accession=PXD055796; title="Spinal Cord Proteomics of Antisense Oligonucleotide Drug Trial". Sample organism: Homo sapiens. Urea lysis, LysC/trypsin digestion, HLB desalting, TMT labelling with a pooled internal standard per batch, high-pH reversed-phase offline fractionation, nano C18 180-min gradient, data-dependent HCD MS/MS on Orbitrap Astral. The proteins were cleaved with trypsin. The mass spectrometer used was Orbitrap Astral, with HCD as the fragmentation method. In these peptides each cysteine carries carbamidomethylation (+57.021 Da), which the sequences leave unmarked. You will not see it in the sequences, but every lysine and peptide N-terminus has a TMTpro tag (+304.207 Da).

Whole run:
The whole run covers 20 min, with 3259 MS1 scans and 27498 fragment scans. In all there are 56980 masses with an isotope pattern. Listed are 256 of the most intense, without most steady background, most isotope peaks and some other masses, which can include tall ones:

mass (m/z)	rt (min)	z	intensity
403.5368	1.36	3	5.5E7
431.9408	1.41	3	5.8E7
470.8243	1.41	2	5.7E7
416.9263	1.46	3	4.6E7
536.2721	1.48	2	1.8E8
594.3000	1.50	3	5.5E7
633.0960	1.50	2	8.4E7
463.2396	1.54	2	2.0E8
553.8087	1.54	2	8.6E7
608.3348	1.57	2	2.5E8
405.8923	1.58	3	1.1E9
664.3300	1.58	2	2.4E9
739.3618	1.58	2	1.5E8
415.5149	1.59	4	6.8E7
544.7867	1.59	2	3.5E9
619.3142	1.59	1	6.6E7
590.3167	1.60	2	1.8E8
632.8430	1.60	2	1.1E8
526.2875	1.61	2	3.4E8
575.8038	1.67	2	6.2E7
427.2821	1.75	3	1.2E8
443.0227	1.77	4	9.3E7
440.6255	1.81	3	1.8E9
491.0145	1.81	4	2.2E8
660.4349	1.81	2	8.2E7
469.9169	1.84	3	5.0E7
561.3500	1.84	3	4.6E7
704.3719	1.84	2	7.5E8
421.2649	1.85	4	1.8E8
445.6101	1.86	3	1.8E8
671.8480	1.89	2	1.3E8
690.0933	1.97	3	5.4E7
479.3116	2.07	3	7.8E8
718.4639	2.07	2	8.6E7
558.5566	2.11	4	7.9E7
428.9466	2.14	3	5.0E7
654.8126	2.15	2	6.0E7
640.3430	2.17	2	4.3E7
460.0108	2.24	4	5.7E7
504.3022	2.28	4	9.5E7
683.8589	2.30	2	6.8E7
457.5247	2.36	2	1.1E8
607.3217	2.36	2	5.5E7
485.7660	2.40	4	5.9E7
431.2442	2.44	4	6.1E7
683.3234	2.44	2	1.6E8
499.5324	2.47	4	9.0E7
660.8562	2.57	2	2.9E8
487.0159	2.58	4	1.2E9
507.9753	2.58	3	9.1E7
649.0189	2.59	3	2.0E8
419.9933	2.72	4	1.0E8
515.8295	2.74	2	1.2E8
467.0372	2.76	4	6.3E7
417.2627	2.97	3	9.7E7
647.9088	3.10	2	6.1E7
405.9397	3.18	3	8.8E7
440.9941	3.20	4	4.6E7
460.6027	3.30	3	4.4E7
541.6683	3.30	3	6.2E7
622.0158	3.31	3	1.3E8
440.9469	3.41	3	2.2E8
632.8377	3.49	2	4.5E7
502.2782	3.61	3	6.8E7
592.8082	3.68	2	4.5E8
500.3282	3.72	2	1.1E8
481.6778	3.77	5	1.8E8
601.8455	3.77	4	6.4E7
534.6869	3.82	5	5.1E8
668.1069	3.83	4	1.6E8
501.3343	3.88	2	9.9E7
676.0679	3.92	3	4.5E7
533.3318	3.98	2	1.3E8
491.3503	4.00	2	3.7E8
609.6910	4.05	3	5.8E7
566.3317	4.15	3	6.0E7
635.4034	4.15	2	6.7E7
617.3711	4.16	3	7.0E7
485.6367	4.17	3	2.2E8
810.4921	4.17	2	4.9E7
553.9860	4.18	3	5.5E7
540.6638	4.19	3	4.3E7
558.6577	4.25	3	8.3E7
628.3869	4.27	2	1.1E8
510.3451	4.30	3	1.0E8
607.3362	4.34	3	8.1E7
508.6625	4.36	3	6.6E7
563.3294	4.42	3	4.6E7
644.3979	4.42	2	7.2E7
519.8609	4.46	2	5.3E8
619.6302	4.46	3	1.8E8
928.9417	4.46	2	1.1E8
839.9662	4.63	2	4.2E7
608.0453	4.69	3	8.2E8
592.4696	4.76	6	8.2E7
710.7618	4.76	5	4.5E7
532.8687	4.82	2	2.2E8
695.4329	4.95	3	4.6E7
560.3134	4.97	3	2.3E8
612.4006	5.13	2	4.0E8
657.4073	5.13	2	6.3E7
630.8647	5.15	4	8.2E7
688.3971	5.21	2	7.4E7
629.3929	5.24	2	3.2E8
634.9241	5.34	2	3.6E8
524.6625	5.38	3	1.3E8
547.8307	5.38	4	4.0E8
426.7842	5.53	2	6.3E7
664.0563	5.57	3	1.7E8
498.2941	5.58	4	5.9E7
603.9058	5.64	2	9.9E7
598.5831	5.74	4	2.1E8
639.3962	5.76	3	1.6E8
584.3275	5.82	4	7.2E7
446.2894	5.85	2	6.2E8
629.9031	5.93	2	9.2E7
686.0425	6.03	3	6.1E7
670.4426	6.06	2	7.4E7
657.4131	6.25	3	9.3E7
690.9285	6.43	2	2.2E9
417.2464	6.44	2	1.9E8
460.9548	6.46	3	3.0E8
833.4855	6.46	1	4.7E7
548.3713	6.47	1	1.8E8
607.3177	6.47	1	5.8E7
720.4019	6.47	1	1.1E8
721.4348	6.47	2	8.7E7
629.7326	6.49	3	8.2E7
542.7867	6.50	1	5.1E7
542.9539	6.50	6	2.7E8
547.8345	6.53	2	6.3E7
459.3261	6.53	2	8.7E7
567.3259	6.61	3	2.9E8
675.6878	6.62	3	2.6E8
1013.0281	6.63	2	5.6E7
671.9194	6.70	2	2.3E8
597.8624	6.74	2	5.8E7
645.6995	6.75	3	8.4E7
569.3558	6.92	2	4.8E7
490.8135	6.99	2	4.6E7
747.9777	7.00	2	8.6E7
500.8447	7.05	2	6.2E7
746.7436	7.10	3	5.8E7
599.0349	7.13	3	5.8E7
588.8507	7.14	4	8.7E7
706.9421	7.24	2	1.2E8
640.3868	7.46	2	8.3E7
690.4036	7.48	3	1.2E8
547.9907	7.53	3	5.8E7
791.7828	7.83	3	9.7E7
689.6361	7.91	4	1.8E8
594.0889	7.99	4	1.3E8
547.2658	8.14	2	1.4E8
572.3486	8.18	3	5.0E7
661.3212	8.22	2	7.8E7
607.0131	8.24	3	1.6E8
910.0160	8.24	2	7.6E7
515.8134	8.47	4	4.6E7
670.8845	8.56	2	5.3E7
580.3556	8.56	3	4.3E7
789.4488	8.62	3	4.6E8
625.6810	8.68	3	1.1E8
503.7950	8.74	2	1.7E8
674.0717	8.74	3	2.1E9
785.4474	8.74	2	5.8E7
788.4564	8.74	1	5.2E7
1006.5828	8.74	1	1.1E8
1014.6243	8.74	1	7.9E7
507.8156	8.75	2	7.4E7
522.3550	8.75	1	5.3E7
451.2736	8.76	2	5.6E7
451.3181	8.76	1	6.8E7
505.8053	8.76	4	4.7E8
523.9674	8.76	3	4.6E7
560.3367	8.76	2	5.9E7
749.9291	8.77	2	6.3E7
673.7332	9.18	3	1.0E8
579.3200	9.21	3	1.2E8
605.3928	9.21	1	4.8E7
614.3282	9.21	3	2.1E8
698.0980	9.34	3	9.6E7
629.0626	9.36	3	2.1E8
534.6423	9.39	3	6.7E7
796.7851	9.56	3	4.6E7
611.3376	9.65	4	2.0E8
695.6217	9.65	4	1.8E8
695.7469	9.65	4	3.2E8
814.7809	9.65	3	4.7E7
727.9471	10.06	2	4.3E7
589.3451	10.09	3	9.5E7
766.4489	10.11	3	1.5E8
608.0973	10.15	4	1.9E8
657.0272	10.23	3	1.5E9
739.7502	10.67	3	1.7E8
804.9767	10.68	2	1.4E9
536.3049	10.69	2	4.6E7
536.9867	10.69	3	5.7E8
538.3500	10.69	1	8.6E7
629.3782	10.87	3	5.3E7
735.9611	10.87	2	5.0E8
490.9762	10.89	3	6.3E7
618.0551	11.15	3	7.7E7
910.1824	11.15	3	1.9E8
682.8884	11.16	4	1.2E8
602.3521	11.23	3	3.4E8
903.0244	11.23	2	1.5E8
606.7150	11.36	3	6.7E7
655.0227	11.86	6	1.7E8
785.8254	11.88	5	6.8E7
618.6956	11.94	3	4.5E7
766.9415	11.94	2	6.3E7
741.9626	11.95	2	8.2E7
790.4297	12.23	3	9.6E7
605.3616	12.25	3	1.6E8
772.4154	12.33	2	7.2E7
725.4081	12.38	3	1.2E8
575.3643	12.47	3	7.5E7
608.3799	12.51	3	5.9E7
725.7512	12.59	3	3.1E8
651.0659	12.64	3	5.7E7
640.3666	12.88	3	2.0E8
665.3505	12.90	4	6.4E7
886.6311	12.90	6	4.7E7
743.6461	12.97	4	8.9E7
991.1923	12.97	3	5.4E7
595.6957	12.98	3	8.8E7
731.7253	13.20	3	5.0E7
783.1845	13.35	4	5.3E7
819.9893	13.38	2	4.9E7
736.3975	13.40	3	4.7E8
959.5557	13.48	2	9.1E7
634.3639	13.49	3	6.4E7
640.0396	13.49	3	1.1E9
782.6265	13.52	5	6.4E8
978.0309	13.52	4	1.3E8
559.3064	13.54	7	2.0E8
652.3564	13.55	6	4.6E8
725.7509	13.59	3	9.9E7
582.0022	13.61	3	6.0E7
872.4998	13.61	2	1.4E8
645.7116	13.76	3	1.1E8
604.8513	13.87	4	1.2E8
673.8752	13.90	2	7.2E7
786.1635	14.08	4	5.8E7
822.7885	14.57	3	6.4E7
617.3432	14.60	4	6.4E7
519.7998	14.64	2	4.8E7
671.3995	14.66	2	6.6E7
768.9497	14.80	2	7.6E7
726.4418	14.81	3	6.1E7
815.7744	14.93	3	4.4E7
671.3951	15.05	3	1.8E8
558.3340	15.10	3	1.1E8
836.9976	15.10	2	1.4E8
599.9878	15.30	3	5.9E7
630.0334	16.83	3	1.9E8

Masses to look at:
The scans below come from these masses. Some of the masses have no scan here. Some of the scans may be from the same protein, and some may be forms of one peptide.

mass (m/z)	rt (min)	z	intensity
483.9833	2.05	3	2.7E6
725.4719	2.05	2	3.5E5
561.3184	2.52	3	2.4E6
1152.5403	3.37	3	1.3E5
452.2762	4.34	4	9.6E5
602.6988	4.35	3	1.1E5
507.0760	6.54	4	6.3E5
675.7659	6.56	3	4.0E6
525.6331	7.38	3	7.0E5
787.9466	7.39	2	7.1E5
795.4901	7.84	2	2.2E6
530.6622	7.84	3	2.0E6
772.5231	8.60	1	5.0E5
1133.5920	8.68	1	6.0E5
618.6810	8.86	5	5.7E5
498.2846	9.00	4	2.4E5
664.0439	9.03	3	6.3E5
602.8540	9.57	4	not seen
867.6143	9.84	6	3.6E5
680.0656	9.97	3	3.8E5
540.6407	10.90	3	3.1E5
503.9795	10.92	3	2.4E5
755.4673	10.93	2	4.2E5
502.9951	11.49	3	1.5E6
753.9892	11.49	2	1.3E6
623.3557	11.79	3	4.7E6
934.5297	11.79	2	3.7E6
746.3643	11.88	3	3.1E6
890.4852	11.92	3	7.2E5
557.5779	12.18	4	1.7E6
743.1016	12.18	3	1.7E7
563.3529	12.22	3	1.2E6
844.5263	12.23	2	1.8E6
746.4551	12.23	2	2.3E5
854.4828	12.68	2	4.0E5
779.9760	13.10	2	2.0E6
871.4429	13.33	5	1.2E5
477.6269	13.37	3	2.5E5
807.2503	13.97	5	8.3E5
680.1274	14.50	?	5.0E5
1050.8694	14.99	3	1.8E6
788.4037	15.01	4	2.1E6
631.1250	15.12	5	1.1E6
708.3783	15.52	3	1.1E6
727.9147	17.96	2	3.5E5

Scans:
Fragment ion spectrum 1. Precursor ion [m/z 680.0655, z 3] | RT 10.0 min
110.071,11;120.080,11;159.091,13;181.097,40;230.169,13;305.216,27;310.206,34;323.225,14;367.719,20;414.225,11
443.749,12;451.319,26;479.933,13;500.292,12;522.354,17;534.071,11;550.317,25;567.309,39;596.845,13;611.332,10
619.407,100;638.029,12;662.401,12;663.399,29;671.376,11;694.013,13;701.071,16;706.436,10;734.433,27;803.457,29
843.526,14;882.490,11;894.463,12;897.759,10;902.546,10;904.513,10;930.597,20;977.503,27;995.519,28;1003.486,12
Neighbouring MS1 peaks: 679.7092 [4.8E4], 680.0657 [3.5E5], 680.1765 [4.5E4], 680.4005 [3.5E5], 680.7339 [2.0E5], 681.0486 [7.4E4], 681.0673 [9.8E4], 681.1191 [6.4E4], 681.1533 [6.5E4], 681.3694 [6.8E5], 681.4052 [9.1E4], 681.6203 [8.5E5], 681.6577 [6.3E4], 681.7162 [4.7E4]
Putative IDs:
1. SSALACTLPTLPAK (confidence 0.99)
From: Neutrophil cytosol factor 4 (NCF4, Q15080)
Interpreted peaks: 305.216 (cleaved tag), 310.206 (y3^2), 451.319 (y1), 522.354 (y2), 550.317 (b3), 619.407 (y3), 663.399 (b4), 706.436 (a5), 734.433 (b5), 894.463 (b6), 930.597 (y6), 977.503 (b7-18), 995.519 (b7)

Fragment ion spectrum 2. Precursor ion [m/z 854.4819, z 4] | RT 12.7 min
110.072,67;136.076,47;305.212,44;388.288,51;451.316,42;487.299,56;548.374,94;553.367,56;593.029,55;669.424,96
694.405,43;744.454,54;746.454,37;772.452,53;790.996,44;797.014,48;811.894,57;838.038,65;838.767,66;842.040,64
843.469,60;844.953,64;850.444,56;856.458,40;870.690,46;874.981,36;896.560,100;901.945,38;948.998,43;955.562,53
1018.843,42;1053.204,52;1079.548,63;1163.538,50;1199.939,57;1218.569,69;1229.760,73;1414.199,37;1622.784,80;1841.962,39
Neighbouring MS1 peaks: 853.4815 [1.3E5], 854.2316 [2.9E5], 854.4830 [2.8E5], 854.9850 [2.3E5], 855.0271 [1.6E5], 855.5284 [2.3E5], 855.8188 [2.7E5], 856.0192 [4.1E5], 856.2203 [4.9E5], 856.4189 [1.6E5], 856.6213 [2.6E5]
Putative IDs:
1. ITPGKPYILTVPGHLDEMQLDIQAR as its M+1 isotope (confidence 0.60)
From: Complement C4-A (C4A, P0C0L4) (or a close relative), if the peptide is right
Interpreted peaks: 110.072 (imm(H)), 136.076 (imm(Y)), 305.212 (cleaved tag), 487.299 (y4), 553.367 (b5^2), 811.894 (y14^2), 838.038 (b10-18^2), 843.469 (y7), 896.560 (b11^2), 1218.569 (y10), 1622.784 (y14)

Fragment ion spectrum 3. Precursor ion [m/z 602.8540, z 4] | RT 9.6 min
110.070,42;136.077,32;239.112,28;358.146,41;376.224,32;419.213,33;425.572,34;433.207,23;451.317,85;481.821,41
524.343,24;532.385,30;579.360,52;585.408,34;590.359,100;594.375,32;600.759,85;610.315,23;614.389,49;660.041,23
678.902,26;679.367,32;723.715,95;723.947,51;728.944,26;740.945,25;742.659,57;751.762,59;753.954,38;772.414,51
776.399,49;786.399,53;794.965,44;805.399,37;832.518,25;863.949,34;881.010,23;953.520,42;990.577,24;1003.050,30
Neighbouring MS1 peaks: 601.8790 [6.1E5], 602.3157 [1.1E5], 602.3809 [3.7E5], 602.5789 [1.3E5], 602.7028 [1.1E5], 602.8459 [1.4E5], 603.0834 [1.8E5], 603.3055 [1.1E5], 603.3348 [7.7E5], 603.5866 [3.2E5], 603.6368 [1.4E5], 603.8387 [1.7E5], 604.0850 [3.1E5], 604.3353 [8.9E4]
Putative IDs:
1. KDLVDYITTHYK (confidence 0.90)
From: Mitochondrial-processing peptidase subunit beta (PMPCB, O75439)
Interpreted peaks: 110.070 (imm(H)), 136.077 (imm(Y)), 376.224 (y3^2), 451.317 (y1), 524.343 (b4-17^2), 590.359 (b5^2), 614.389 (y2), 953.520 (y5)

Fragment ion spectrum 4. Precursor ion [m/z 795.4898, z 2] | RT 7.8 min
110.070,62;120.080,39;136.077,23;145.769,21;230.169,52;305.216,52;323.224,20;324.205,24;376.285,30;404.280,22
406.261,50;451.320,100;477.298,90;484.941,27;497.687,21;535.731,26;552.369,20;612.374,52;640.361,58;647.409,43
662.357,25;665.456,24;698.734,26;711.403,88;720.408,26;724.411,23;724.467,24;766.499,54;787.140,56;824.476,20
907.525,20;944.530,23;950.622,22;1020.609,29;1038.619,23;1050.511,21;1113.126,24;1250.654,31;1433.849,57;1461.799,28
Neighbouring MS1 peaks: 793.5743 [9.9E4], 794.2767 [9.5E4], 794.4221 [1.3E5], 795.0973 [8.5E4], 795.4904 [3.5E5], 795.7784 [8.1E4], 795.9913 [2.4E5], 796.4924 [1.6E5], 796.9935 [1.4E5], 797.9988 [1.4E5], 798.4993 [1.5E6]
Putative IDs:
1. TAYALTLTK (confidence 0.99)
From: Complement C4-A (C4A, P0C0L4) (or a close relative)
Interpreted peaks: 136.077 (imm(Y)), 305.216 (cleaved tag), 406.261 (b1), 451.320 (y1), 477.298 (b2), 552.369 (y2), 612.374 (a3), 640.361 (b3), 665.456 (y3), 711.403 (b4), 766.499 (y4), 824.476 (b5), 907.525 (b6-18), 950.622 (y6), 1020.609 (b7-18), 1038.619 (b7)

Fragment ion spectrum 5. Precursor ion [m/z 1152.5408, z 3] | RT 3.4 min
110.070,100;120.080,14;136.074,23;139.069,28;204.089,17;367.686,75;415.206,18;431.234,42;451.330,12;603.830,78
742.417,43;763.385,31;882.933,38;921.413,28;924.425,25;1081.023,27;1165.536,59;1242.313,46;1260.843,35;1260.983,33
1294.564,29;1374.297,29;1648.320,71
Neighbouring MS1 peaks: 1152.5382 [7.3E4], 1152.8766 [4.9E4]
Putative IDs:
1. DGGEAGESSAEPPPSDMGTVGGQASHPQTLGAR as its M+1 isotope (confidence 0.60)
From: Serine/threonine-protein kinase WNK2 (WNK2, Q9Y3S1), if the peptide is right
Interpreted peaks: 110.070 (imm(H)), 431.234 (y8-18^2), 742.417 (y7), 882.933 (y18-18^2), 1081.023 (y22^2), 1165.536 (b10), 1294.564 (b11)

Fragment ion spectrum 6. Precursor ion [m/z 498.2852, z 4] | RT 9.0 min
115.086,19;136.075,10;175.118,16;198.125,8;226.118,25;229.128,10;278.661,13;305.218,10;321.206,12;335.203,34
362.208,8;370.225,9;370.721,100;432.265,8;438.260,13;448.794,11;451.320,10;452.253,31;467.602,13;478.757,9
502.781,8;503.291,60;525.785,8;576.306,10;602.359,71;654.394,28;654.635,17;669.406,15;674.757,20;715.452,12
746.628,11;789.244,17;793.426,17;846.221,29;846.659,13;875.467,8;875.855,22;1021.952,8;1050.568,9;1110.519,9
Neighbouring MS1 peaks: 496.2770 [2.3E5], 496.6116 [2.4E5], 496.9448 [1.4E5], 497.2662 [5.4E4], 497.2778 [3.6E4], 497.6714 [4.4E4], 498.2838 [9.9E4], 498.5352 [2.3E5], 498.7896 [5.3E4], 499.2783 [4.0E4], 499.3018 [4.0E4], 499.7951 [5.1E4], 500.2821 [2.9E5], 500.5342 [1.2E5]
Putative IDs:
1. HNIAYFPQIVSVAAR (confidence 0.99)
From: Isochorismatase domain-containing protein 2 (ISOC2, Q96AB3)
Interpreted peaks: 136.075 (imm(Y)), 175.118 (y1), 198.125 (int(PQ-28)), 226.118 (int(PQ)), 229.128 (y2-17), 278.661 (b2^2), 335.203 (b3^2), 362.208 (b4-17^2), 370.721 (b4^2), 452.253 (b5^2), 503.291 (y5), 525.785 (b6^2), 602.359 (y6), 669.406 (b3), 715.452 (y7), 1050.568 (b6)

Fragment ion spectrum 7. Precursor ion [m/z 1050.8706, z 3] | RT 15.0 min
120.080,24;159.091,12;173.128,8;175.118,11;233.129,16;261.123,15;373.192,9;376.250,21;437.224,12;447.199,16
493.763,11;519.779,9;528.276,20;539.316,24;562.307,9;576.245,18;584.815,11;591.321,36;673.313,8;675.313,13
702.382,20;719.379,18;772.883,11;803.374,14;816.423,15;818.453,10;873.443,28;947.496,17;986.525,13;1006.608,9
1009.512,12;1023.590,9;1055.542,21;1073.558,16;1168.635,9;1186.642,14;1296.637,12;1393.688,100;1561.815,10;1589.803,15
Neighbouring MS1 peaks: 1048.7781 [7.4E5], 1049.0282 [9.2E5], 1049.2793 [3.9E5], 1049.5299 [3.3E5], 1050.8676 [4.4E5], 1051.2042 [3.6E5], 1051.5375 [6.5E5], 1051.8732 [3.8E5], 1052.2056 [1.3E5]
Putative IDs:
1. AYYNGISLFNNPVPYWEVQPATFR (confidence 0.99)
From: Biglycan (BGN, P21810)
Interpreted peaks: 120.080 (imm(F)), 159.091 (imm(W)), 175.118 (y1), 233.129 (int(PY-28)), 261.123 (int(PY)), 376.250 (b1), 447.199 (int(PYW)), 539.316 (b2), 576.245 (int(PYWE)), 591.321 (y5), 675.313 (int(PYWEV)), 702.382 (b3), 719.379 (y6), 803.374 (int(PYWEVQ)), 816.423 (b4), 818.453 (y7), 873.443 (b5), 947.496 (y8), 986.525 (b6), 1055.542 (b7-18), 1073.558 (b7), 1168.635 (b8-18), 1186.642 (b8), 1296.637 (y10), 1393.688 (y11), 1561.815 (b11), 1589.803 (y13)

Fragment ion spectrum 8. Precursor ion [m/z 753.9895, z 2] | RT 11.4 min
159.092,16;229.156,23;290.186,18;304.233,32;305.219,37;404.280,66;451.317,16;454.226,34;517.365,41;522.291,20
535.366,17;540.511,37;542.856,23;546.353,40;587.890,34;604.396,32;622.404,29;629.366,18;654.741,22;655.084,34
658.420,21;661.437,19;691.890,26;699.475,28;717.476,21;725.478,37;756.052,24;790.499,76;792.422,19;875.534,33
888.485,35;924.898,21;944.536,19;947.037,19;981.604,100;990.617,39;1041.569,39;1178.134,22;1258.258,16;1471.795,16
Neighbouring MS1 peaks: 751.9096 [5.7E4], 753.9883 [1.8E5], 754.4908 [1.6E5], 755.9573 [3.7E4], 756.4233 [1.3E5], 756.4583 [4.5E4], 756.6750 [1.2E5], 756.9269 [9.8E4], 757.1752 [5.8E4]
Putative IDs:
1. VISLPELK (confidence 0.95)
From: SPARC-related modular calcium-binding protein 1 (SMOC1, Q9H4F8)
Interpreted peaks: 404.280 (b1), 451.317 (y1), 517.365 (b2), 604.396 (b3), 699.475 (b4-18), 717.476 (b4), 790.499 (y4), 990.617 (y6)

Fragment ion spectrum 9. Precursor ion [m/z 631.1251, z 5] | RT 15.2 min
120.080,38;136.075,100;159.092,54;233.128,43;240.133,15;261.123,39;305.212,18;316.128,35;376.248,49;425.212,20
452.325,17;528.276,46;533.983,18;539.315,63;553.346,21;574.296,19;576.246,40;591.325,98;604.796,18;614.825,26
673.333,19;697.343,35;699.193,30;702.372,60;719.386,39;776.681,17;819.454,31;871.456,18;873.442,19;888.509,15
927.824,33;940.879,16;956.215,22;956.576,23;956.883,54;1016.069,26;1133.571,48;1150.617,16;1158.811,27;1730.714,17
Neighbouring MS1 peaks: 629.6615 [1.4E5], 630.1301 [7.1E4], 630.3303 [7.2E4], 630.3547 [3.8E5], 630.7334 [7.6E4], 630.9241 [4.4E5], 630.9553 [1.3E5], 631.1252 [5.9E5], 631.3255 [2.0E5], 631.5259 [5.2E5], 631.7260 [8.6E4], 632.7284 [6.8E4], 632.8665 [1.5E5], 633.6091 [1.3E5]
Putative IDs:
1. AYYNGISLFNNPVPYWEVQPATFR as its M+1 isotope (confidence 0.90)
From: Biglycan (BGN, P21810)
Interpreted peaks: 120.080 (imm(F)), 136.075 (imm(Y)), 159.092 (imm(W)), 233.128 (int(PY-28)), 261.123 (int(PY)), 305.212 (cleaved tag), 316.128 (int(WE)), 376.248 (b1), 425.212 (int(NNPV)), 539.315 (b2), 574.296 (y5-17), 576.246 (int(PYWE)), 591.325 (y5), 697.343 (y11^2), 702.372 (b3), 719.386 (y6), 873.442 (b5), 1133.571 (y9)

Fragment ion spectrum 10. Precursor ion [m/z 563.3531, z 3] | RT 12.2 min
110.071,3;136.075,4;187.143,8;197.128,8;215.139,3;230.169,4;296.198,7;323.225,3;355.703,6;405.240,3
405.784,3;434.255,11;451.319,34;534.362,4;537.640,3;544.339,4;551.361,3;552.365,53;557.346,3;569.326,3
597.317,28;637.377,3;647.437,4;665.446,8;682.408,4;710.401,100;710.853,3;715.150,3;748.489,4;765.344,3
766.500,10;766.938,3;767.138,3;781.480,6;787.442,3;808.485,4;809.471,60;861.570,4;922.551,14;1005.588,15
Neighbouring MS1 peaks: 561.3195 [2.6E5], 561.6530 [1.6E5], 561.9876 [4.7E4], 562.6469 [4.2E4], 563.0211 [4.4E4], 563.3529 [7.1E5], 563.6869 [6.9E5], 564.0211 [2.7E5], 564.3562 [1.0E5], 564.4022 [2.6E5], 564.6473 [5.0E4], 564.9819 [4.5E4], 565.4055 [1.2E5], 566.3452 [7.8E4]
Putative IDs:
1. EYLVLTLTK (confidence 0.99)
From: Phosphatidylinositol 3,4,5-trisphosphate 3-phosphatase and dual-specificity protein phosphatase PTEN (PTEN, P60484)
Interpreted peaks: 136.075 (imm(Y)), 187.143 (int(LT-28)), 197.128 (int(LT-18)), 215.139 (int(LT)), 434.255 (b1), 451.319 (y1), 534.362 (y2-18), 552.365 (y2), 557.346 (prec-18^3), 569.326 (a2), 597.317 (b2), 647.437 (y3-18), 665.446 (y3), 682.408 (a3), 710.401 (b3), 748.489 (y4-18), 766.500 (y4), 781.480 (a4), 809.471 (b4), 861.570 (y5-18), 922.551 (b5), 1005.588 (b6-18)

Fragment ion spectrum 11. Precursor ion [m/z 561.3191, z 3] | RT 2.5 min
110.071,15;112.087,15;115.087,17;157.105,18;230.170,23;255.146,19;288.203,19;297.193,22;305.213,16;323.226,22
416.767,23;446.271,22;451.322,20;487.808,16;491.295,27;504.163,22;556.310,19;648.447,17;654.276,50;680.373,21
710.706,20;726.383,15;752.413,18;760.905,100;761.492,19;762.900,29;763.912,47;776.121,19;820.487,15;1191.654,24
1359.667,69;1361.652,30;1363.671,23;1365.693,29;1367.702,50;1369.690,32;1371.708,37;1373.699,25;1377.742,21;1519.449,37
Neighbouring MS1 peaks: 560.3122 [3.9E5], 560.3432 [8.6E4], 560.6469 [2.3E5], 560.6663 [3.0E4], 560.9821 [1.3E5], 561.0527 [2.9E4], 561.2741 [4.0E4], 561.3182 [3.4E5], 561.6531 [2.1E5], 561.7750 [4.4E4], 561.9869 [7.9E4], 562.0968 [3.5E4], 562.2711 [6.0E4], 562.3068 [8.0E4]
Putative IDs:
1. WGCAAAGKPR (confidence 0.65)
From: Contactin-2 (CNTN2, Q02246), if the peptide is right
Interpreted peaks: 112.087 (imm(R-17)), 255.146 (y2-17), 305.213 (cleaved tag), 416.767 (y5^2), 487.808 (y7^2), 491.295 (b1), 761.492 (y4), 1191.654 (y9)

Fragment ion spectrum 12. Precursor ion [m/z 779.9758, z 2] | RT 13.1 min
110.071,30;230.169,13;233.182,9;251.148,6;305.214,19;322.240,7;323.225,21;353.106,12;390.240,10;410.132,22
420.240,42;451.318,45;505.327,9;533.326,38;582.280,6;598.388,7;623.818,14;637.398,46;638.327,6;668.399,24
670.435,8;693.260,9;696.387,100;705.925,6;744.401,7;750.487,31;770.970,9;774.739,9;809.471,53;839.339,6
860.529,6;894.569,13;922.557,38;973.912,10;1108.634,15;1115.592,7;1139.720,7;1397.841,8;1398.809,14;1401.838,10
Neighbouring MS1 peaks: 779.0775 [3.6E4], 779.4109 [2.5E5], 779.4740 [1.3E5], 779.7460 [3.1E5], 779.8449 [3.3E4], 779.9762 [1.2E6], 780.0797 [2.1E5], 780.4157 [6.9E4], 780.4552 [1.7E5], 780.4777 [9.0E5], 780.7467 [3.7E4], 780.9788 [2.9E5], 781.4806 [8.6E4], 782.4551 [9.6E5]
Putative IDs:
1. DLYILWK (confidence 0.99)
From: Dipeptidyl peptidase 3 (DPP3, Q9NY33)
Interpreted peaks: 305.214 (cleaved tag), 390.240 (int(LYI)), 420.240 (b1), 451.318 (y1), 505.327 (a2), 533.326 (b2), 637.398 (y2), 668.399 (a3), 696.387 (b3), 750.487 (y3), 770.970 (prec-18^2), 809.471 (b4), 922.557 (b5), 1108.634 (b6), 1139.720 (y6)

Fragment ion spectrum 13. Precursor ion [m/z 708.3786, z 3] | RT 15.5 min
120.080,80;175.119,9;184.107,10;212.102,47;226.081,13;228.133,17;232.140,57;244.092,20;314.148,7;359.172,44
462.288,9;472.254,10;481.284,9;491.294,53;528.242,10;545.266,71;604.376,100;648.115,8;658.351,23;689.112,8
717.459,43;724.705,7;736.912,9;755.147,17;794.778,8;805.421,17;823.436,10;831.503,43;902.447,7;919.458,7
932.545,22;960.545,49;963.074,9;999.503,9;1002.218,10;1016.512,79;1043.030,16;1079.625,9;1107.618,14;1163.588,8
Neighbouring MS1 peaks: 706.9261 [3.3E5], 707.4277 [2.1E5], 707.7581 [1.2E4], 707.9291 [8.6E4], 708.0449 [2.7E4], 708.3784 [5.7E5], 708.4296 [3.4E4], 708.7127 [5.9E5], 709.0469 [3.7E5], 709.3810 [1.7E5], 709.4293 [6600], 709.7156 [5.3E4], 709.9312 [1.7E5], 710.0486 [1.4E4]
Putative IDs:
1. WLLNEFPNFIPTDGR (confidence 0.99)
From: Contactin-2 (CNTN2, Q02246)
Interpreted peaks: 120.080 (imm(F)), 175.119 (y1), 184.107 (int(PN-28)), 212.102 (int(PN)), 226.081 (int(NE-18)), 228.133 (int(LN)), 232.140 (y2), 244.092 (int(NE)), 359.172 (int(FPN)), 472.254 (int(PNFI)), 491.294 (b1), 528.242 (y5-17), 545.266 (y5), 604.376 (b2), 658.351 (y6), 717.459 (b3), 805.421 (y7), 831.503 (b4), 902.447 (y8-17), 919.458 (y8), 932.545 (a5), 960.545 (b5), 1016.512 (y9), 1079.625 (a6), 1107.618 (b6), 1163.588 (y10)

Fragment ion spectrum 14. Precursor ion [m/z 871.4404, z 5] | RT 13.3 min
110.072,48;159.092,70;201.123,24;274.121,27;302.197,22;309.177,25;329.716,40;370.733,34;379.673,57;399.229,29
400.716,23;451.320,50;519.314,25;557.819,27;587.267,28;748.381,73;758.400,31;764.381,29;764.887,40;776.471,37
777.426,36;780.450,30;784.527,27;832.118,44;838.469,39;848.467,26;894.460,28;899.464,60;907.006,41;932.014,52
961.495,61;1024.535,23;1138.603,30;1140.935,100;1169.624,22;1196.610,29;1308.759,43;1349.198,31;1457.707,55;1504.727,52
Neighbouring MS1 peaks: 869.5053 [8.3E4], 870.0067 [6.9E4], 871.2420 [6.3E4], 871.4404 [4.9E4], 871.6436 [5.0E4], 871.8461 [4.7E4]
Putative IDs:
1. YVEAAWYPWWEQ(+0.98)QGFFKPEYGRPNVSAANPR (confidence 0.25)
2. YVEAAWYPWWEQQ(+0.98)GFFKPEYGRPNVSAANPR (confidence 0.20)
3. YVEAAWYPWWEQQGFFKPEYGRPN(+0.98)VSAANPR (confidence 0.10)
From: Valine--tRNA ligase (VARS1, P26640), if the peptide is right
Interpreted peaks for the first candidate: 159.092 (imm(W)), 764.381 (y14^2), 764.887 (y14^2 M+1), 838.469 (b5), 1024.535 (b6), 1138.603 (y11), 1349.198 (y21^2)

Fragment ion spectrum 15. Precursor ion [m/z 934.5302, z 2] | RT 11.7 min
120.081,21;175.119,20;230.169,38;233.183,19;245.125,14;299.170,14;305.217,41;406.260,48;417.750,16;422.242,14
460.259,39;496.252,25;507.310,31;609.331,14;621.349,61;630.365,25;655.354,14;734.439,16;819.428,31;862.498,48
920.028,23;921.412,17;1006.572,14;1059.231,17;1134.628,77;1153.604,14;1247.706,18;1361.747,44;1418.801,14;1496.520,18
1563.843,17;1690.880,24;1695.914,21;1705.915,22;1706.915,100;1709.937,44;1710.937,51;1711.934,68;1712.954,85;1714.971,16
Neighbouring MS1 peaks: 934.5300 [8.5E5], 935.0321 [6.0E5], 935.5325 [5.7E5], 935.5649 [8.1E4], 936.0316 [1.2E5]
Putative IDs:
1. TTNIQGINLLFSSR (confidence 0.99)
From: Complement C4-A (C4A, P0C0L4) (or a close relative)
Interpreted peaks: 120.081 (imm(F)), 175.119 (y1), 245.125 (y2-17), 299.170 (int(IQG)), 305.217 (cleaved tag), 406.260 (b1), 496.252 (y4), 507.310 (b2), 609.331 (y5), 621.349 (b3), 734.439 (b4), 819.428 (y7-17), 862.498 (b5), 1006.572 (y9), 1134.628 (y10), 1247.706 (y11), 1361.747 (y12)

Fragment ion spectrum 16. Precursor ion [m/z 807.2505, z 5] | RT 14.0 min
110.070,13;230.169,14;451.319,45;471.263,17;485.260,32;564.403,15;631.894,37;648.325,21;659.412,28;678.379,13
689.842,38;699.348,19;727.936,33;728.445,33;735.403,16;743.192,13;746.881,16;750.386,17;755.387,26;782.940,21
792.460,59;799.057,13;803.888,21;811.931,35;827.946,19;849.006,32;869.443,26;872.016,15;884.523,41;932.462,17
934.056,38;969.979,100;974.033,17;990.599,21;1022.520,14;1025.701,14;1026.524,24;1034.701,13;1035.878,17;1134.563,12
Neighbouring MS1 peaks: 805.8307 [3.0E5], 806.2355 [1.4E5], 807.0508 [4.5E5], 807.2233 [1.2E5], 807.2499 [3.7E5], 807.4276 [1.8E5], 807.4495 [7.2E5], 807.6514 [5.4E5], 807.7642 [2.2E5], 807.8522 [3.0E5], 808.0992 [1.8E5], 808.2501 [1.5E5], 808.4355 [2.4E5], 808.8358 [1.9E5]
Putative IDs:
1. MLEGPHYYTILDSGGIIVAIEHSSRPINVIK as its M+1 isotope (confidence 0.99)
From: Sortilin (SORT1, Q99523)
Interpreted peaks: 110.070 (imm(H)), 451.319 (y1), 485.260 (b6^2), 564.403 (y2), 648.325 (b8^2), 659.412 (y9^2), 678.379 (b3), 689.842 (b9-18^2), 727.936 (y10^2), 735.403 (b4), 755.387 (b10^2), 792.460 (y11^2), 811.931 (b11^2), 849.006 (y12^2), 869.443 (b12^2), 884.523 (y13^2), 932.462 (b14-18^2), 934.056 (y14^2), 969.979 (b15^2), 990.599 (y15^2), 1026.524 (b16^2)

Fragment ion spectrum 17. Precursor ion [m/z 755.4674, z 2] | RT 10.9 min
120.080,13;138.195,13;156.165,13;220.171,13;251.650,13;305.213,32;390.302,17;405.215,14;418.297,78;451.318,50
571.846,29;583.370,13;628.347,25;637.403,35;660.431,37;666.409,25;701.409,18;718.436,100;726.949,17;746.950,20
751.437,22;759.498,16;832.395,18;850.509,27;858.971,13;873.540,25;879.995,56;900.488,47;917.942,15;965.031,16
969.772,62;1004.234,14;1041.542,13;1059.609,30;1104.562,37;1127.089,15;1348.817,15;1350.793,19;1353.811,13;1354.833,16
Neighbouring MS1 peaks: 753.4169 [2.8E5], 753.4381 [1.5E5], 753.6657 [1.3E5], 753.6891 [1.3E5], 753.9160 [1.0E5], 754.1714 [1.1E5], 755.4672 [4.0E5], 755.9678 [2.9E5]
Putative IDs:
1. LLEVNWK (confidence 0.98)
From: Membrane-bound glycerophospholipid O-acyltransferase 1 (MBOAT1, Q6ZNC8)
Interpreted peaks: 305.213 (cleaved tag), 390.302 (a1), 418.297 (b1), 451.318 (y1), 637.403 (y2), 660.431 (b3), 746.950 (prec-17^2), 751.437 (y3), 759.498 (b4), 850.509 (y4), 873.540 (b5), 1059.609 (b6)

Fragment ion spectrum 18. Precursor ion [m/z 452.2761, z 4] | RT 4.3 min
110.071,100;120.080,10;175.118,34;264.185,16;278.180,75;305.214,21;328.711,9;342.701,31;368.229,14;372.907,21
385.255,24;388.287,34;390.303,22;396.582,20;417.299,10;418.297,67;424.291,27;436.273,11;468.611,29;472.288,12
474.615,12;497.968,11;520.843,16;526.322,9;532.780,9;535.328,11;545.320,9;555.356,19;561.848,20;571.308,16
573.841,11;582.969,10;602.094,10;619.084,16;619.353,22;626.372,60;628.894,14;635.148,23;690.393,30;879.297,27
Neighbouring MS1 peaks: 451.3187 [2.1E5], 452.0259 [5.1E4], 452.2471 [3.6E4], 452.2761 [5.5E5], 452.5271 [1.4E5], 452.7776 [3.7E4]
Putative IDs:
1. IHEKAFSPLR (confidence 0.99)
From: Biglycan (BGN, P21810)
Interpreted peaks: 110.071 (imm(H)), 120.080 (imm(F)), 175.118 (y1), 278.180 (b2^2), 305.214 (cleaved tag), 342.701 (b3^2), 368.229 (y3-17), 372.907 (b4^3), 385.255 (y3), 390.303 (a1), 396.582 (b5^3), 418.297 (b1), 472.288 (y4), 474.615 (b7^3), 555.356 (b2), 561.848 (y7^2), 619.353 (y5), 626.372 (y8^2), 690.393 (y6)

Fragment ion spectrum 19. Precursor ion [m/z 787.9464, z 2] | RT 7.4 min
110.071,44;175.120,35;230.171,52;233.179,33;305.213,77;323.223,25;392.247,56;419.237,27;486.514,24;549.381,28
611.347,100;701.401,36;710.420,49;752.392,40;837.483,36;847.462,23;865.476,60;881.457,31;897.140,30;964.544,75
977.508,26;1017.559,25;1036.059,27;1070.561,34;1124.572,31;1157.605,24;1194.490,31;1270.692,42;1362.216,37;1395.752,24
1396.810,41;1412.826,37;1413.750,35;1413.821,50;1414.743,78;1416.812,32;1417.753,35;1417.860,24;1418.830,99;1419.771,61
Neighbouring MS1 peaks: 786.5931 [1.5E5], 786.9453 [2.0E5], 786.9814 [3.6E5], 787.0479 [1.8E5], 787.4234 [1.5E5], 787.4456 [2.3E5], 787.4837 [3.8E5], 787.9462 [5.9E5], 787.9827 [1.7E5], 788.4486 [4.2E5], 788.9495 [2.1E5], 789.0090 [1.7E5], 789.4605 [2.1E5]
Putative IDs:
1. SLCSLVCK (confidence 0.99)
From: FGGY carbohydrate kinase domain-containing protein (FGGY, Q96C11)
Interpreted peaks: 305.213 (cleaved tag), 392.247 (b1), 611.347 (y2), 710.420 (y3), 752.392 (b4), 837.483 (a5), 847.462 (b5-18), 865.476 (b5), 964.544 (b6), 1070.561 (y6), 1124.572 (b7)

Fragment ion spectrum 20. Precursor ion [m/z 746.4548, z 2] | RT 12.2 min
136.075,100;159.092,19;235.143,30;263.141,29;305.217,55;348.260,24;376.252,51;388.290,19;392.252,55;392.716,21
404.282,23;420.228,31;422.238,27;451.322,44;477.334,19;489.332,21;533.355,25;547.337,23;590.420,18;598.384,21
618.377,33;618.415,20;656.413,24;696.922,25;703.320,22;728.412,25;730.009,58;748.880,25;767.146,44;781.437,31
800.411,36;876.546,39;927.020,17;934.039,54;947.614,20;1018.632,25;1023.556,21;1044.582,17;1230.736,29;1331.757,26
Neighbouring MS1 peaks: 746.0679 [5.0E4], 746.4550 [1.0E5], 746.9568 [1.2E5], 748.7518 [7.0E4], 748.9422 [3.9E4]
Putative IDs:
1. ALEYLFK (confidence 0.98)
From: Dedicator of cytokinesis protein 3 (DOCK3, Q8IZD9)
Interpreted peaks: 136.075 (imm(Y)), 348.260 (a1), 376.252 (b1), 451.322 (y1), 489.332 (b2), 598.384 (y2), 618.377 (b3), 781.437 (b4)

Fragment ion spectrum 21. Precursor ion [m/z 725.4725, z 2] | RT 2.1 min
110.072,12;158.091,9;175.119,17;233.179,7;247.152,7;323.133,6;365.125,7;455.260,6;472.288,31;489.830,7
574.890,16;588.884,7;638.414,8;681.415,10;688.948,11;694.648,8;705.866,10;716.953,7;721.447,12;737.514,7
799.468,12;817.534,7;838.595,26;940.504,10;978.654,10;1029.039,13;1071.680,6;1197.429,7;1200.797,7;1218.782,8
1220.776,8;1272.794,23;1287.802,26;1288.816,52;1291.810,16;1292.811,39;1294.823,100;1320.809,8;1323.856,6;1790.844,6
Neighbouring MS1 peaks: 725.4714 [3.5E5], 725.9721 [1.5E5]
Putative IDs:
1. KLQPTVR (confidence 0.90)
From: Mitogen-activated protein kinase 8 (MAPK8, P45983) (or a close relative)
Interpreted peaks: 158.091 (y1-17), 175.119 (y1), 455.260 (y4-17), 472.288 (y4), 588.884 (b5^2), 638.414 (b6^2), 716.953 (prec-17^2), 737.514 (b1), 978.654 (b3)

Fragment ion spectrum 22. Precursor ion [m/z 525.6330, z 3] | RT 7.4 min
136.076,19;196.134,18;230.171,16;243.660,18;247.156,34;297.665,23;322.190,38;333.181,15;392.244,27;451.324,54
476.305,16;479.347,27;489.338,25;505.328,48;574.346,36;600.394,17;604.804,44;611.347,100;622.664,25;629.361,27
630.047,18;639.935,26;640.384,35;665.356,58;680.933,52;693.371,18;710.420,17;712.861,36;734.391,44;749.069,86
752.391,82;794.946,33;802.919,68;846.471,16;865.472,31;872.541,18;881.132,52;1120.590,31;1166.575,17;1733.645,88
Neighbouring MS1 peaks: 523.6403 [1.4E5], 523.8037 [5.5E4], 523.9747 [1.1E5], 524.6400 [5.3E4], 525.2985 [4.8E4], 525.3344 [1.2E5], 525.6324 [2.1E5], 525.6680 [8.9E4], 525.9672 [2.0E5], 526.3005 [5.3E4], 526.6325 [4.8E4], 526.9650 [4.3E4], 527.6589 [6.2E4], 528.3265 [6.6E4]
Same neutral mass as scan 19, in a different charge state and at about the same time. Recurring here: that scan's b1, b4, b5, y2 and y3.
Putative IDs:
1. SLCSLVCK (confidence 0.99)
From: FGGY carbohydrate kinase domain-containing protein (FGGY, Q96C11)
Interpreted peaks: 297.665 (y2-17^2), 392.244 (b1), 505.328 (b2), 611.347 (y2), 665.356 (b3), 710.420 (y3), 752.391 (b4), 865.472 (b5)

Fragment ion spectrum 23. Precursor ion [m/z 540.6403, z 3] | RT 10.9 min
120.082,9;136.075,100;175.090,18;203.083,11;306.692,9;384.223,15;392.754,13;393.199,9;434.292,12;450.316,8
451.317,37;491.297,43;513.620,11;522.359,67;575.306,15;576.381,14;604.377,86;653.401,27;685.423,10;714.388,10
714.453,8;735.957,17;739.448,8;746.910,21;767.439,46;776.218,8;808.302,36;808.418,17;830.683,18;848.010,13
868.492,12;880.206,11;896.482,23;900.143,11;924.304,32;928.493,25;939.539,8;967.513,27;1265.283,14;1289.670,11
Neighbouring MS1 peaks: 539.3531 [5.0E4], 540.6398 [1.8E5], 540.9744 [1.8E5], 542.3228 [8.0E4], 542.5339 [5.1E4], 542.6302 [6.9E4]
Putative IDs:
1. WLYEAMAK (confidence 0.99)
From: Sphingomyelin phosphodiesterase (SMPD1, P17405)
Interpreted peaks: 136.075 (imm(Y)), 175.090 (int(AM-28)), 203.083 (int(AM)), 434.292 (y1-17), 451.317 (y1), 491.297 (b1), 522.359 (y2), 576.381 (a2), 604.377 (b2), 653.401 (y3), 739.448 (a3), 767.439 (b3), 868.492 (a4), 896.482 (b4), 967.513 (b5)

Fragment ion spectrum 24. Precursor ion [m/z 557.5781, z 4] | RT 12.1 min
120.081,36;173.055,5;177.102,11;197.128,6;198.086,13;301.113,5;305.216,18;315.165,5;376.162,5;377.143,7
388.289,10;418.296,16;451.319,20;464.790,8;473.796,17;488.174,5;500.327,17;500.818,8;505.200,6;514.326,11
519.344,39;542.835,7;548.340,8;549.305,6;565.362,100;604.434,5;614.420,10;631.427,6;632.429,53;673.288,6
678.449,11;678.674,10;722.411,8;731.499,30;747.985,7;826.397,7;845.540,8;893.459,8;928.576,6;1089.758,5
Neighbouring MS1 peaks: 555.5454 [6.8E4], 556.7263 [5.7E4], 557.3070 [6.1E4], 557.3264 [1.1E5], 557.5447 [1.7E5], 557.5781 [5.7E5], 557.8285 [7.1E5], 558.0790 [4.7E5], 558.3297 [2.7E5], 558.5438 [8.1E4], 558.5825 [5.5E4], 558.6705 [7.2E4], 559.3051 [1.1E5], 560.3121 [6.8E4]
Putative IDs:
1. LTIVNTVGFGDQINK (confidence 0.99)
From: Septin-10 (SEPTIN10, Q9P0V9)
Interpreted peaks: 120.081 (imm(F)), 173.055 (int(GD)), 301.113 (int(GDQ)), 305.216 (cleaved tag), 315.165 (int(VNT)), 377.143 (int(GFGD)), 418.296 (b1), 451.319 (y1), 519.344 (b2), 548.340 (y2-17), 565.362 (y2), 604.434 (a3), 614.420 (b3-18), 632.429 (b3), 678.449 (y3), 731.499 (b4), 845.540 (b5), 928.576 (b6-18)

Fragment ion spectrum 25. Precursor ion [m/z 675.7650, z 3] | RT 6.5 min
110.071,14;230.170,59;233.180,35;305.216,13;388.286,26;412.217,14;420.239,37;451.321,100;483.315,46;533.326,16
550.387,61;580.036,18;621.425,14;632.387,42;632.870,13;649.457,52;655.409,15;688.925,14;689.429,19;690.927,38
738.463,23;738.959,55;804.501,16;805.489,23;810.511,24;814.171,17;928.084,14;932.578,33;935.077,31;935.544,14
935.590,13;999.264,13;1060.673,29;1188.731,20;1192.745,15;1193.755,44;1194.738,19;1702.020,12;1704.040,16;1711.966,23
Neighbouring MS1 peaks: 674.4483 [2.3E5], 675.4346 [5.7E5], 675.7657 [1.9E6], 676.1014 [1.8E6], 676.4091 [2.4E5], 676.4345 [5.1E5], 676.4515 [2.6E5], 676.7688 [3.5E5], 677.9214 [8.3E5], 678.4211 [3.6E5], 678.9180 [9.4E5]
Putative IDs:
1. DLKPSNIVVK (confidence 0.99)
From: Mitogen-activated protein kinase 8 (MAPK8, P45983) (or a close relative)
Interpreted peaks: 305.216 (cleaved tag), 412.217 (int(PSNI)), 420.239 (b1), 451.321 (y1), 483.315 (b3^2), 533.326 (b2), 550.387 (y2), 632.387 (b6^2), 649.457 (y3), 688.925 (b7^2), 689.429 (b7^2 M+1), 738.463 (b8^2), 1060.673 (y7)

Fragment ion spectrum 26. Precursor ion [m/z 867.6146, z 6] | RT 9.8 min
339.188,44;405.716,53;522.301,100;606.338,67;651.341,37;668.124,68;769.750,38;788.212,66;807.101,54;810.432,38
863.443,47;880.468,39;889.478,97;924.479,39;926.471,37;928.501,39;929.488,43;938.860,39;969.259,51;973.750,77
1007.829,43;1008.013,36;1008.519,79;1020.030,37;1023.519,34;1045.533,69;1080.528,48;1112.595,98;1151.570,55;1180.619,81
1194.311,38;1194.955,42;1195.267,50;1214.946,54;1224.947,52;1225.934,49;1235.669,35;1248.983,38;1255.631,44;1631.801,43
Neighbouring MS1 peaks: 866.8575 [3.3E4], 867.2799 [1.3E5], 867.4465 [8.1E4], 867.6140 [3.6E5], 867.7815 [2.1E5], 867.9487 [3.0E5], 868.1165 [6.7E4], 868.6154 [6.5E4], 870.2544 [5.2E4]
Putative IDs: none found

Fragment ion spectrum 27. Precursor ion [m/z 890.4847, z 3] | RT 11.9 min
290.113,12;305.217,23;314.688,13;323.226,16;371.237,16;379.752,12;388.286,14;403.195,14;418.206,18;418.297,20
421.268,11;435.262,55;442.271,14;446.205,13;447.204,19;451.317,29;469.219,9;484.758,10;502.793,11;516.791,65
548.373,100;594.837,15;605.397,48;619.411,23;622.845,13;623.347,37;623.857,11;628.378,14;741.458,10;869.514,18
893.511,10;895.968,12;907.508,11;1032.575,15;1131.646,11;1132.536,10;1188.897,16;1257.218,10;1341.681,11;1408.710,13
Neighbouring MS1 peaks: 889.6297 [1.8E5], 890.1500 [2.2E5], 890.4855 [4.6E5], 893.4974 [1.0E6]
Putative IDs:
1. HSVLQYVGGVMSVEMQAPK as its M+1 isotope (confidence 0.99)
From: FGGY carbohydrate kinase domain-containing protein (FGGY, Q96C11)
Interpreted peaks: 314.688 (b3^2), 371.237 (b4^2), 435.262 (b5^2), 442.271 (b1), 451.317 (y1), 516.791 (b6^2), 548.373 (y2), 594.837 (b8^2), 619.411 (y3), 623.347 (b9^2), 628.378 (b3), 741.458 (b4), 869.514 (b5), 895.968 (b14^2), 1032.575 (b6), 1131.646 (b7)

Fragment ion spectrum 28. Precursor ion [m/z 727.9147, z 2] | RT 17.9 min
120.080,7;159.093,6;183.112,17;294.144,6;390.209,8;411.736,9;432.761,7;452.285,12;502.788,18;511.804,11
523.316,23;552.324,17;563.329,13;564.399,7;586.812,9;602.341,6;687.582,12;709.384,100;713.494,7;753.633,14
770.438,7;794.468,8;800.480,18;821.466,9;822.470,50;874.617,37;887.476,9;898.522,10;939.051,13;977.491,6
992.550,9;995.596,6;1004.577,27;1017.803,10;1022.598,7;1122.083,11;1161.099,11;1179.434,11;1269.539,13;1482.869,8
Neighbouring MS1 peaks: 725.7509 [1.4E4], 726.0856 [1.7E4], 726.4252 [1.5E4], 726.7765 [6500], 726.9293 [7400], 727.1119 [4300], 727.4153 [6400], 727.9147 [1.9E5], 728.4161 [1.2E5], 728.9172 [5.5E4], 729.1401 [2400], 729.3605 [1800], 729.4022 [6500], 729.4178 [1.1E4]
Putative IDs:
1. FAADIISVLAM (confidence 0.99)
From: 26S proteasome non-ATPase regulatory subunit 2 (PSMD2, Q13200)
Interpreted peaks: 120.080 (imm(F)), 452.285 (b1), 523.316 (b2), 709.384 (b4), 822.470 (b5), 1004.577 (b7-18), 1022.598 (b7)

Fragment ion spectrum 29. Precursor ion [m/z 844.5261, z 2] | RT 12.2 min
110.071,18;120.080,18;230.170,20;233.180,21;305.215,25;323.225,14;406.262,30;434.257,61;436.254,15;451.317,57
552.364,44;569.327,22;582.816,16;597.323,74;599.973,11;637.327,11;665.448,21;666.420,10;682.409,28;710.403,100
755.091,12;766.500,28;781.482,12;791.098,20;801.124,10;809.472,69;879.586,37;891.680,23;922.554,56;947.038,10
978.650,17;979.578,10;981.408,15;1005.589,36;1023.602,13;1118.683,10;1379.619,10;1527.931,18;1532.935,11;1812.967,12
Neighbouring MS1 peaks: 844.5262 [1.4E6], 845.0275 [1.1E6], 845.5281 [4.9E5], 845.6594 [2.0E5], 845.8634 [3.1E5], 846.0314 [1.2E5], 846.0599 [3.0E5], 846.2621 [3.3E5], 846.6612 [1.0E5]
Same neutral mass as scan 10, at another charge and at about the same time. Recurring here: that scan's b2, b3, b4, b5, y1, y2, y3 and y4.
Putative IDs:
1. EYLVLTLTK (confidence 0.99)
From: Phosphatidylinositol 3,4,5-trisphosphate 3-phosphatase and dual-specificity protein phosphatase PTEN (PTEN, P60484)
Interpreted peaks: 305.215 (cleaved tag), 406.262 (a1), 434.257 (b1), 451.317 (y1), 552.364 (y2), 569.327 (a2), 597.323 (b2), 665.448 (y3), 682.409 (a3), 710.403 (b3), 766.500 (y4), 781.482 (a4), 809.472 (b4), 879.586 (y5), 922.554 (b5), 978.650 (y6), 1005.589 (b6-18), 1023.602 (b6), 1118.683 (b7-18)

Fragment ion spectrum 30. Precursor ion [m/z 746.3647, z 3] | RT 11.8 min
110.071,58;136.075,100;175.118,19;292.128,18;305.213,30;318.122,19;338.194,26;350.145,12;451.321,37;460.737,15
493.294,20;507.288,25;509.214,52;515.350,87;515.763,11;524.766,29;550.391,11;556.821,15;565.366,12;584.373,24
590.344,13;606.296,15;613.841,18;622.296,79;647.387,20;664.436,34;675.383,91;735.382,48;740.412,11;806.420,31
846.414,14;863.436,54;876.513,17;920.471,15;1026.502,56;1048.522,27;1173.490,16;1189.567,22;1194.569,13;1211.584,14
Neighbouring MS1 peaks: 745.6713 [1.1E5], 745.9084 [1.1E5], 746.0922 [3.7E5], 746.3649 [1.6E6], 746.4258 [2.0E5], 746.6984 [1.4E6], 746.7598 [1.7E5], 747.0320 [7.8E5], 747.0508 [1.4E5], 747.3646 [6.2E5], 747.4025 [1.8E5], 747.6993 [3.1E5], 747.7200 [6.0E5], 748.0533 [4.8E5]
Putative IDs:
1. PLCMNQYYQILSSCR (confidence 0.99)
From: Carnitine O-acetyltransferase (CRAT, P43155)
Interpreted peaks: 136.075 (imm(Y)), 175.118 (y1), 292.128 (int(QY)), 305.213 (cleaved tag), 318.122 (y2-17), 509.214 (y4), 515.350 (b2), 622.296 (y5), 647.387 (a3), 675.383 (b3), 735.382 (y6), 806.420 (b4), 846.414 (y7-17), 863.436 (y7), 920.471 (b5), 1026.502 (y8), 1048.522 (b6), 1189.567 (y9), 1194.569 (b7-17), 1211.584 (b7)

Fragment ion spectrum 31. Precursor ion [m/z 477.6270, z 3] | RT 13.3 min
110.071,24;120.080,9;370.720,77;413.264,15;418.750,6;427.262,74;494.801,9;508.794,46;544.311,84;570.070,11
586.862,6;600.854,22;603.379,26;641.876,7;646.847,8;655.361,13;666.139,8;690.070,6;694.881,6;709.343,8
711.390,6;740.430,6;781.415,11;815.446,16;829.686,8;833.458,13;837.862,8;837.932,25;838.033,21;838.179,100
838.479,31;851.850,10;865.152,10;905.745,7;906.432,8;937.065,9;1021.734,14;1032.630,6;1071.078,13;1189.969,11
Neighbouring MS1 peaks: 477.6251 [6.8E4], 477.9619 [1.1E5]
Putative IDs:
1. GLQHLYALVL (confidence 0.98)
From: Biglycan (BGN, P21810)
Interpreted peaks: 110.071 (imm(H)), 370.720 (b4^2), 418.750 (b5-17^2), 427.262 (b5^2), 508.794 (b6^2), 544.311 (b7^2), 600.854 (b8^2), 603.379 (b3), 641.876 (b9-17^2), 740.430 (b4)

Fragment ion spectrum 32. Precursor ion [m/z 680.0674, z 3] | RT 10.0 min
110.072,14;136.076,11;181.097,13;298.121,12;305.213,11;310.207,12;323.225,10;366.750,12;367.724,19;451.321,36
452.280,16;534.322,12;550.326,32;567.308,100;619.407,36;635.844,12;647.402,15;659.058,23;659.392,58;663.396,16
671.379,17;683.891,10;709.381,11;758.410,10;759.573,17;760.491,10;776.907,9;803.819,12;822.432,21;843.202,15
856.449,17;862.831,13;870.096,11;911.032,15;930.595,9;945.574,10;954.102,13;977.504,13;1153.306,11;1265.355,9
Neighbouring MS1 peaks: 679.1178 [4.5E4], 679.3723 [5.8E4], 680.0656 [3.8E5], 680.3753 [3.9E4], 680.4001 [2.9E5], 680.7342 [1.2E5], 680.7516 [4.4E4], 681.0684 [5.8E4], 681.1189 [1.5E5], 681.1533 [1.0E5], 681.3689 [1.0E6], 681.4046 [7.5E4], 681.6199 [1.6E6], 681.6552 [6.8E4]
Same precursor as scan 1 and at about the same time. The peaks in common include scan 1's b3, b4, y1, y3, y3^2 and y6.
Putative IDs:
1. SSALACTLPTLPAK (confidence 0.90)
From: Neutrophil cytosol factor 4 (NCF4, Q15080)
Interpreted peaks: 305.213 (cleaved tag), 310.207 (y3^2), 366.750 (y4^2), 451.321 (y1), 550.326 (b3), 619.407 (y3), 663.396 (b4), 930.595 (y6), 977.504 (b7-18)

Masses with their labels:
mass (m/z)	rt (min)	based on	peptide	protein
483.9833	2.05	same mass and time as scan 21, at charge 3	KLQPTVR	MAPK8 (or a close relative)
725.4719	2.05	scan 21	KLQPTVR	MAPK8 (or a close relative)
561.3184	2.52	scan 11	WGCAAAGKPR (uncertain)	CNTN2, if the peptide is right
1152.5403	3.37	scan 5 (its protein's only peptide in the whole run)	DGGEAGESSAEPPPSDMGTVGGQASHPQTLGAR as its M+1 isotope (uncertain)	WNK2, if the peptide is right (rests on one peptide)
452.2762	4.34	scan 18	IHEKAFSPLR	BGN
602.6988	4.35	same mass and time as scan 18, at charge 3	IHEKAFSPLR	BGN
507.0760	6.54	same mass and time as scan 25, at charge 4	DLKPSNIVVK	MAPK8 (or a close relative)
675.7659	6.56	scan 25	DLKPSNIVVK	MAPK8 (or a close relative)
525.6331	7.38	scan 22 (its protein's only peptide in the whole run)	SLCSLVCK	FGGY (rests on one peptide)
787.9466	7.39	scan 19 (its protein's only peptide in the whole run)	SLCSLVCK	FGGY (rests on one peptide)
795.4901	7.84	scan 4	TAYALTLTK	C4A (or a close relative)
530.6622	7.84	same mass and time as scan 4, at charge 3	TAYALTLTK	C4A (or a close relative)
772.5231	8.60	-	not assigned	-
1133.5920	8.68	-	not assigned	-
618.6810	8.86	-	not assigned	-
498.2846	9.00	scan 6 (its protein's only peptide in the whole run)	HNIAYFPQIVSVAAR	ISOC2 (rests on one peptide)
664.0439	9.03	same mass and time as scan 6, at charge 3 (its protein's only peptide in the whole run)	HNIAYFPQIVSVAAR	ISOC2 (rests on one peptide)
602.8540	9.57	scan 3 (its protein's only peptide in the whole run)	KDLVDYITTHYK	PMPCB (rests on one peptide)
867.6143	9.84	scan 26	not assigned	-
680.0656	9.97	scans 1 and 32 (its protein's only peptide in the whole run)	SSALACTLPTLPAK	NCF4 (rests on one peptide)
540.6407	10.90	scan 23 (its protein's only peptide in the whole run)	WLYEAMAK	SMPD1 (rests on one peptide)
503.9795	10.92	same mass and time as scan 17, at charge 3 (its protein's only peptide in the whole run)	LLEVNWK	MBOAT1 (rests on one peptide)
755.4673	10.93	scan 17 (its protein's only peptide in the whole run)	LLEVNWK	MBOAT1 (rests on one peptide)
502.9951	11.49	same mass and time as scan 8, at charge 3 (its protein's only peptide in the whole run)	VISLPELK	SMOC1 (rests on one peptide)
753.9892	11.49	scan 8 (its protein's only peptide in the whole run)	VISLPELK	SMOC1 (rests on one peptide)
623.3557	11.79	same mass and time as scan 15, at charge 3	TTNIQGINLLFSSR	C4A (or a close relative)
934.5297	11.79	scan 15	TTNIQGINLLFSSR	C4A (or a close relative)
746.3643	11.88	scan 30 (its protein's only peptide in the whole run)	PLCMNQYYQILSSCR	CRAT (rests on one peptide)
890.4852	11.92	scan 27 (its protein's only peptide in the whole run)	HSVLQYVGGVMSVEMQAPK as its M+1 isotope	FGGY (rests on one peptide)
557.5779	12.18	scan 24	LTIVNTVGFGDQINK	SEPTIN10
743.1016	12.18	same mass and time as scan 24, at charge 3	LTIVNTVGFGDQINK	SEPTIN10
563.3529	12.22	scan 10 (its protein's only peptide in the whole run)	EYLVLTLTK	PTEN (rests on one peptide)
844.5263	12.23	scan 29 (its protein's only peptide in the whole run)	EYLVLTLTK	PTEN (rests on one peptide)
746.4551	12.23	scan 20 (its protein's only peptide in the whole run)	ALEYLFK	DOCK3 (rests on one peptide)
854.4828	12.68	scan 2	ITPGKPYILTVPGHLDEMQLDIQAR as its M+1 isotope (uncertain)	C4A (or a close relative), if the peptide is right
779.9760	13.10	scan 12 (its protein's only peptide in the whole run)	DLYILWK	DPP3 (rests on one peptide)
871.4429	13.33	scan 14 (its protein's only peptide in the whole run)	YVEAAWYPWWEQ(+0.98)QGFFKPEYGRPNVSAANPR (only a guess)	VARS1, if the peptide is right (rests on one peptide)
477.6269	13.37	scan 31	GLQHLYALVL	BGN
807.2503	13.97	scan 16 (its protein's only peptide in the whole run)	MLEGPHYYTILDSGGIIVAIEHSSRPINVIK as its M+1 isotope	SORT1 (rests on one peptide)
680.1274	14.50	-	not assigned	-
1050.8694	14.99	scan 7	AYYNGISLFNNPVPYWEVQPATFR	BGN
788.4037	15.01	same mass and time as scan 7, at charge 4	AYYNGISLFNNPVPYWEVQPATFR	BGN
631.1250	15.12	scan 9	AYYNGISLFNNPVPYWEVQPATFR as its M+1 isotope	BGN
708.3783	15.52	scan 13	WLLNEFPNFIPTDGR	CNTN2
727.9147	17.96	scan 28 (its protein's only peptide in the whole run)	FAADIISVLAM	PSMD2 (rests on one peptide)

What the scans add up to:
- Scans 4 and 15: 2 peptides of Complement C4-A (C4A, P0C0L4). These scans cover residues 124-137 and 1196-1204 of its 1744 residues. Each could also come from a close relative. Scan 2 may belong here too.
- Scans 7, 9, 18 and 31: 3 peptides of Biglycan (BGN, P21810). These scans cover residues 112-121, 129-138 and 330-353 of its 368 residues.
- Scans 19, 22 and 27: 2 peptides of FGGY carbohydrate kinase domain-containing protein (FGGY, Q96C11). These scans cover residues 131-149 and 186-193 of its 551 residues.
- Scans 21 and 25: 2 peptides of Mitogen-activated protein kinase 8 (MAPK8, P45983). These scans cover residues 151-160 and 251-257 of its 427 residues. Each could also come from a close relative.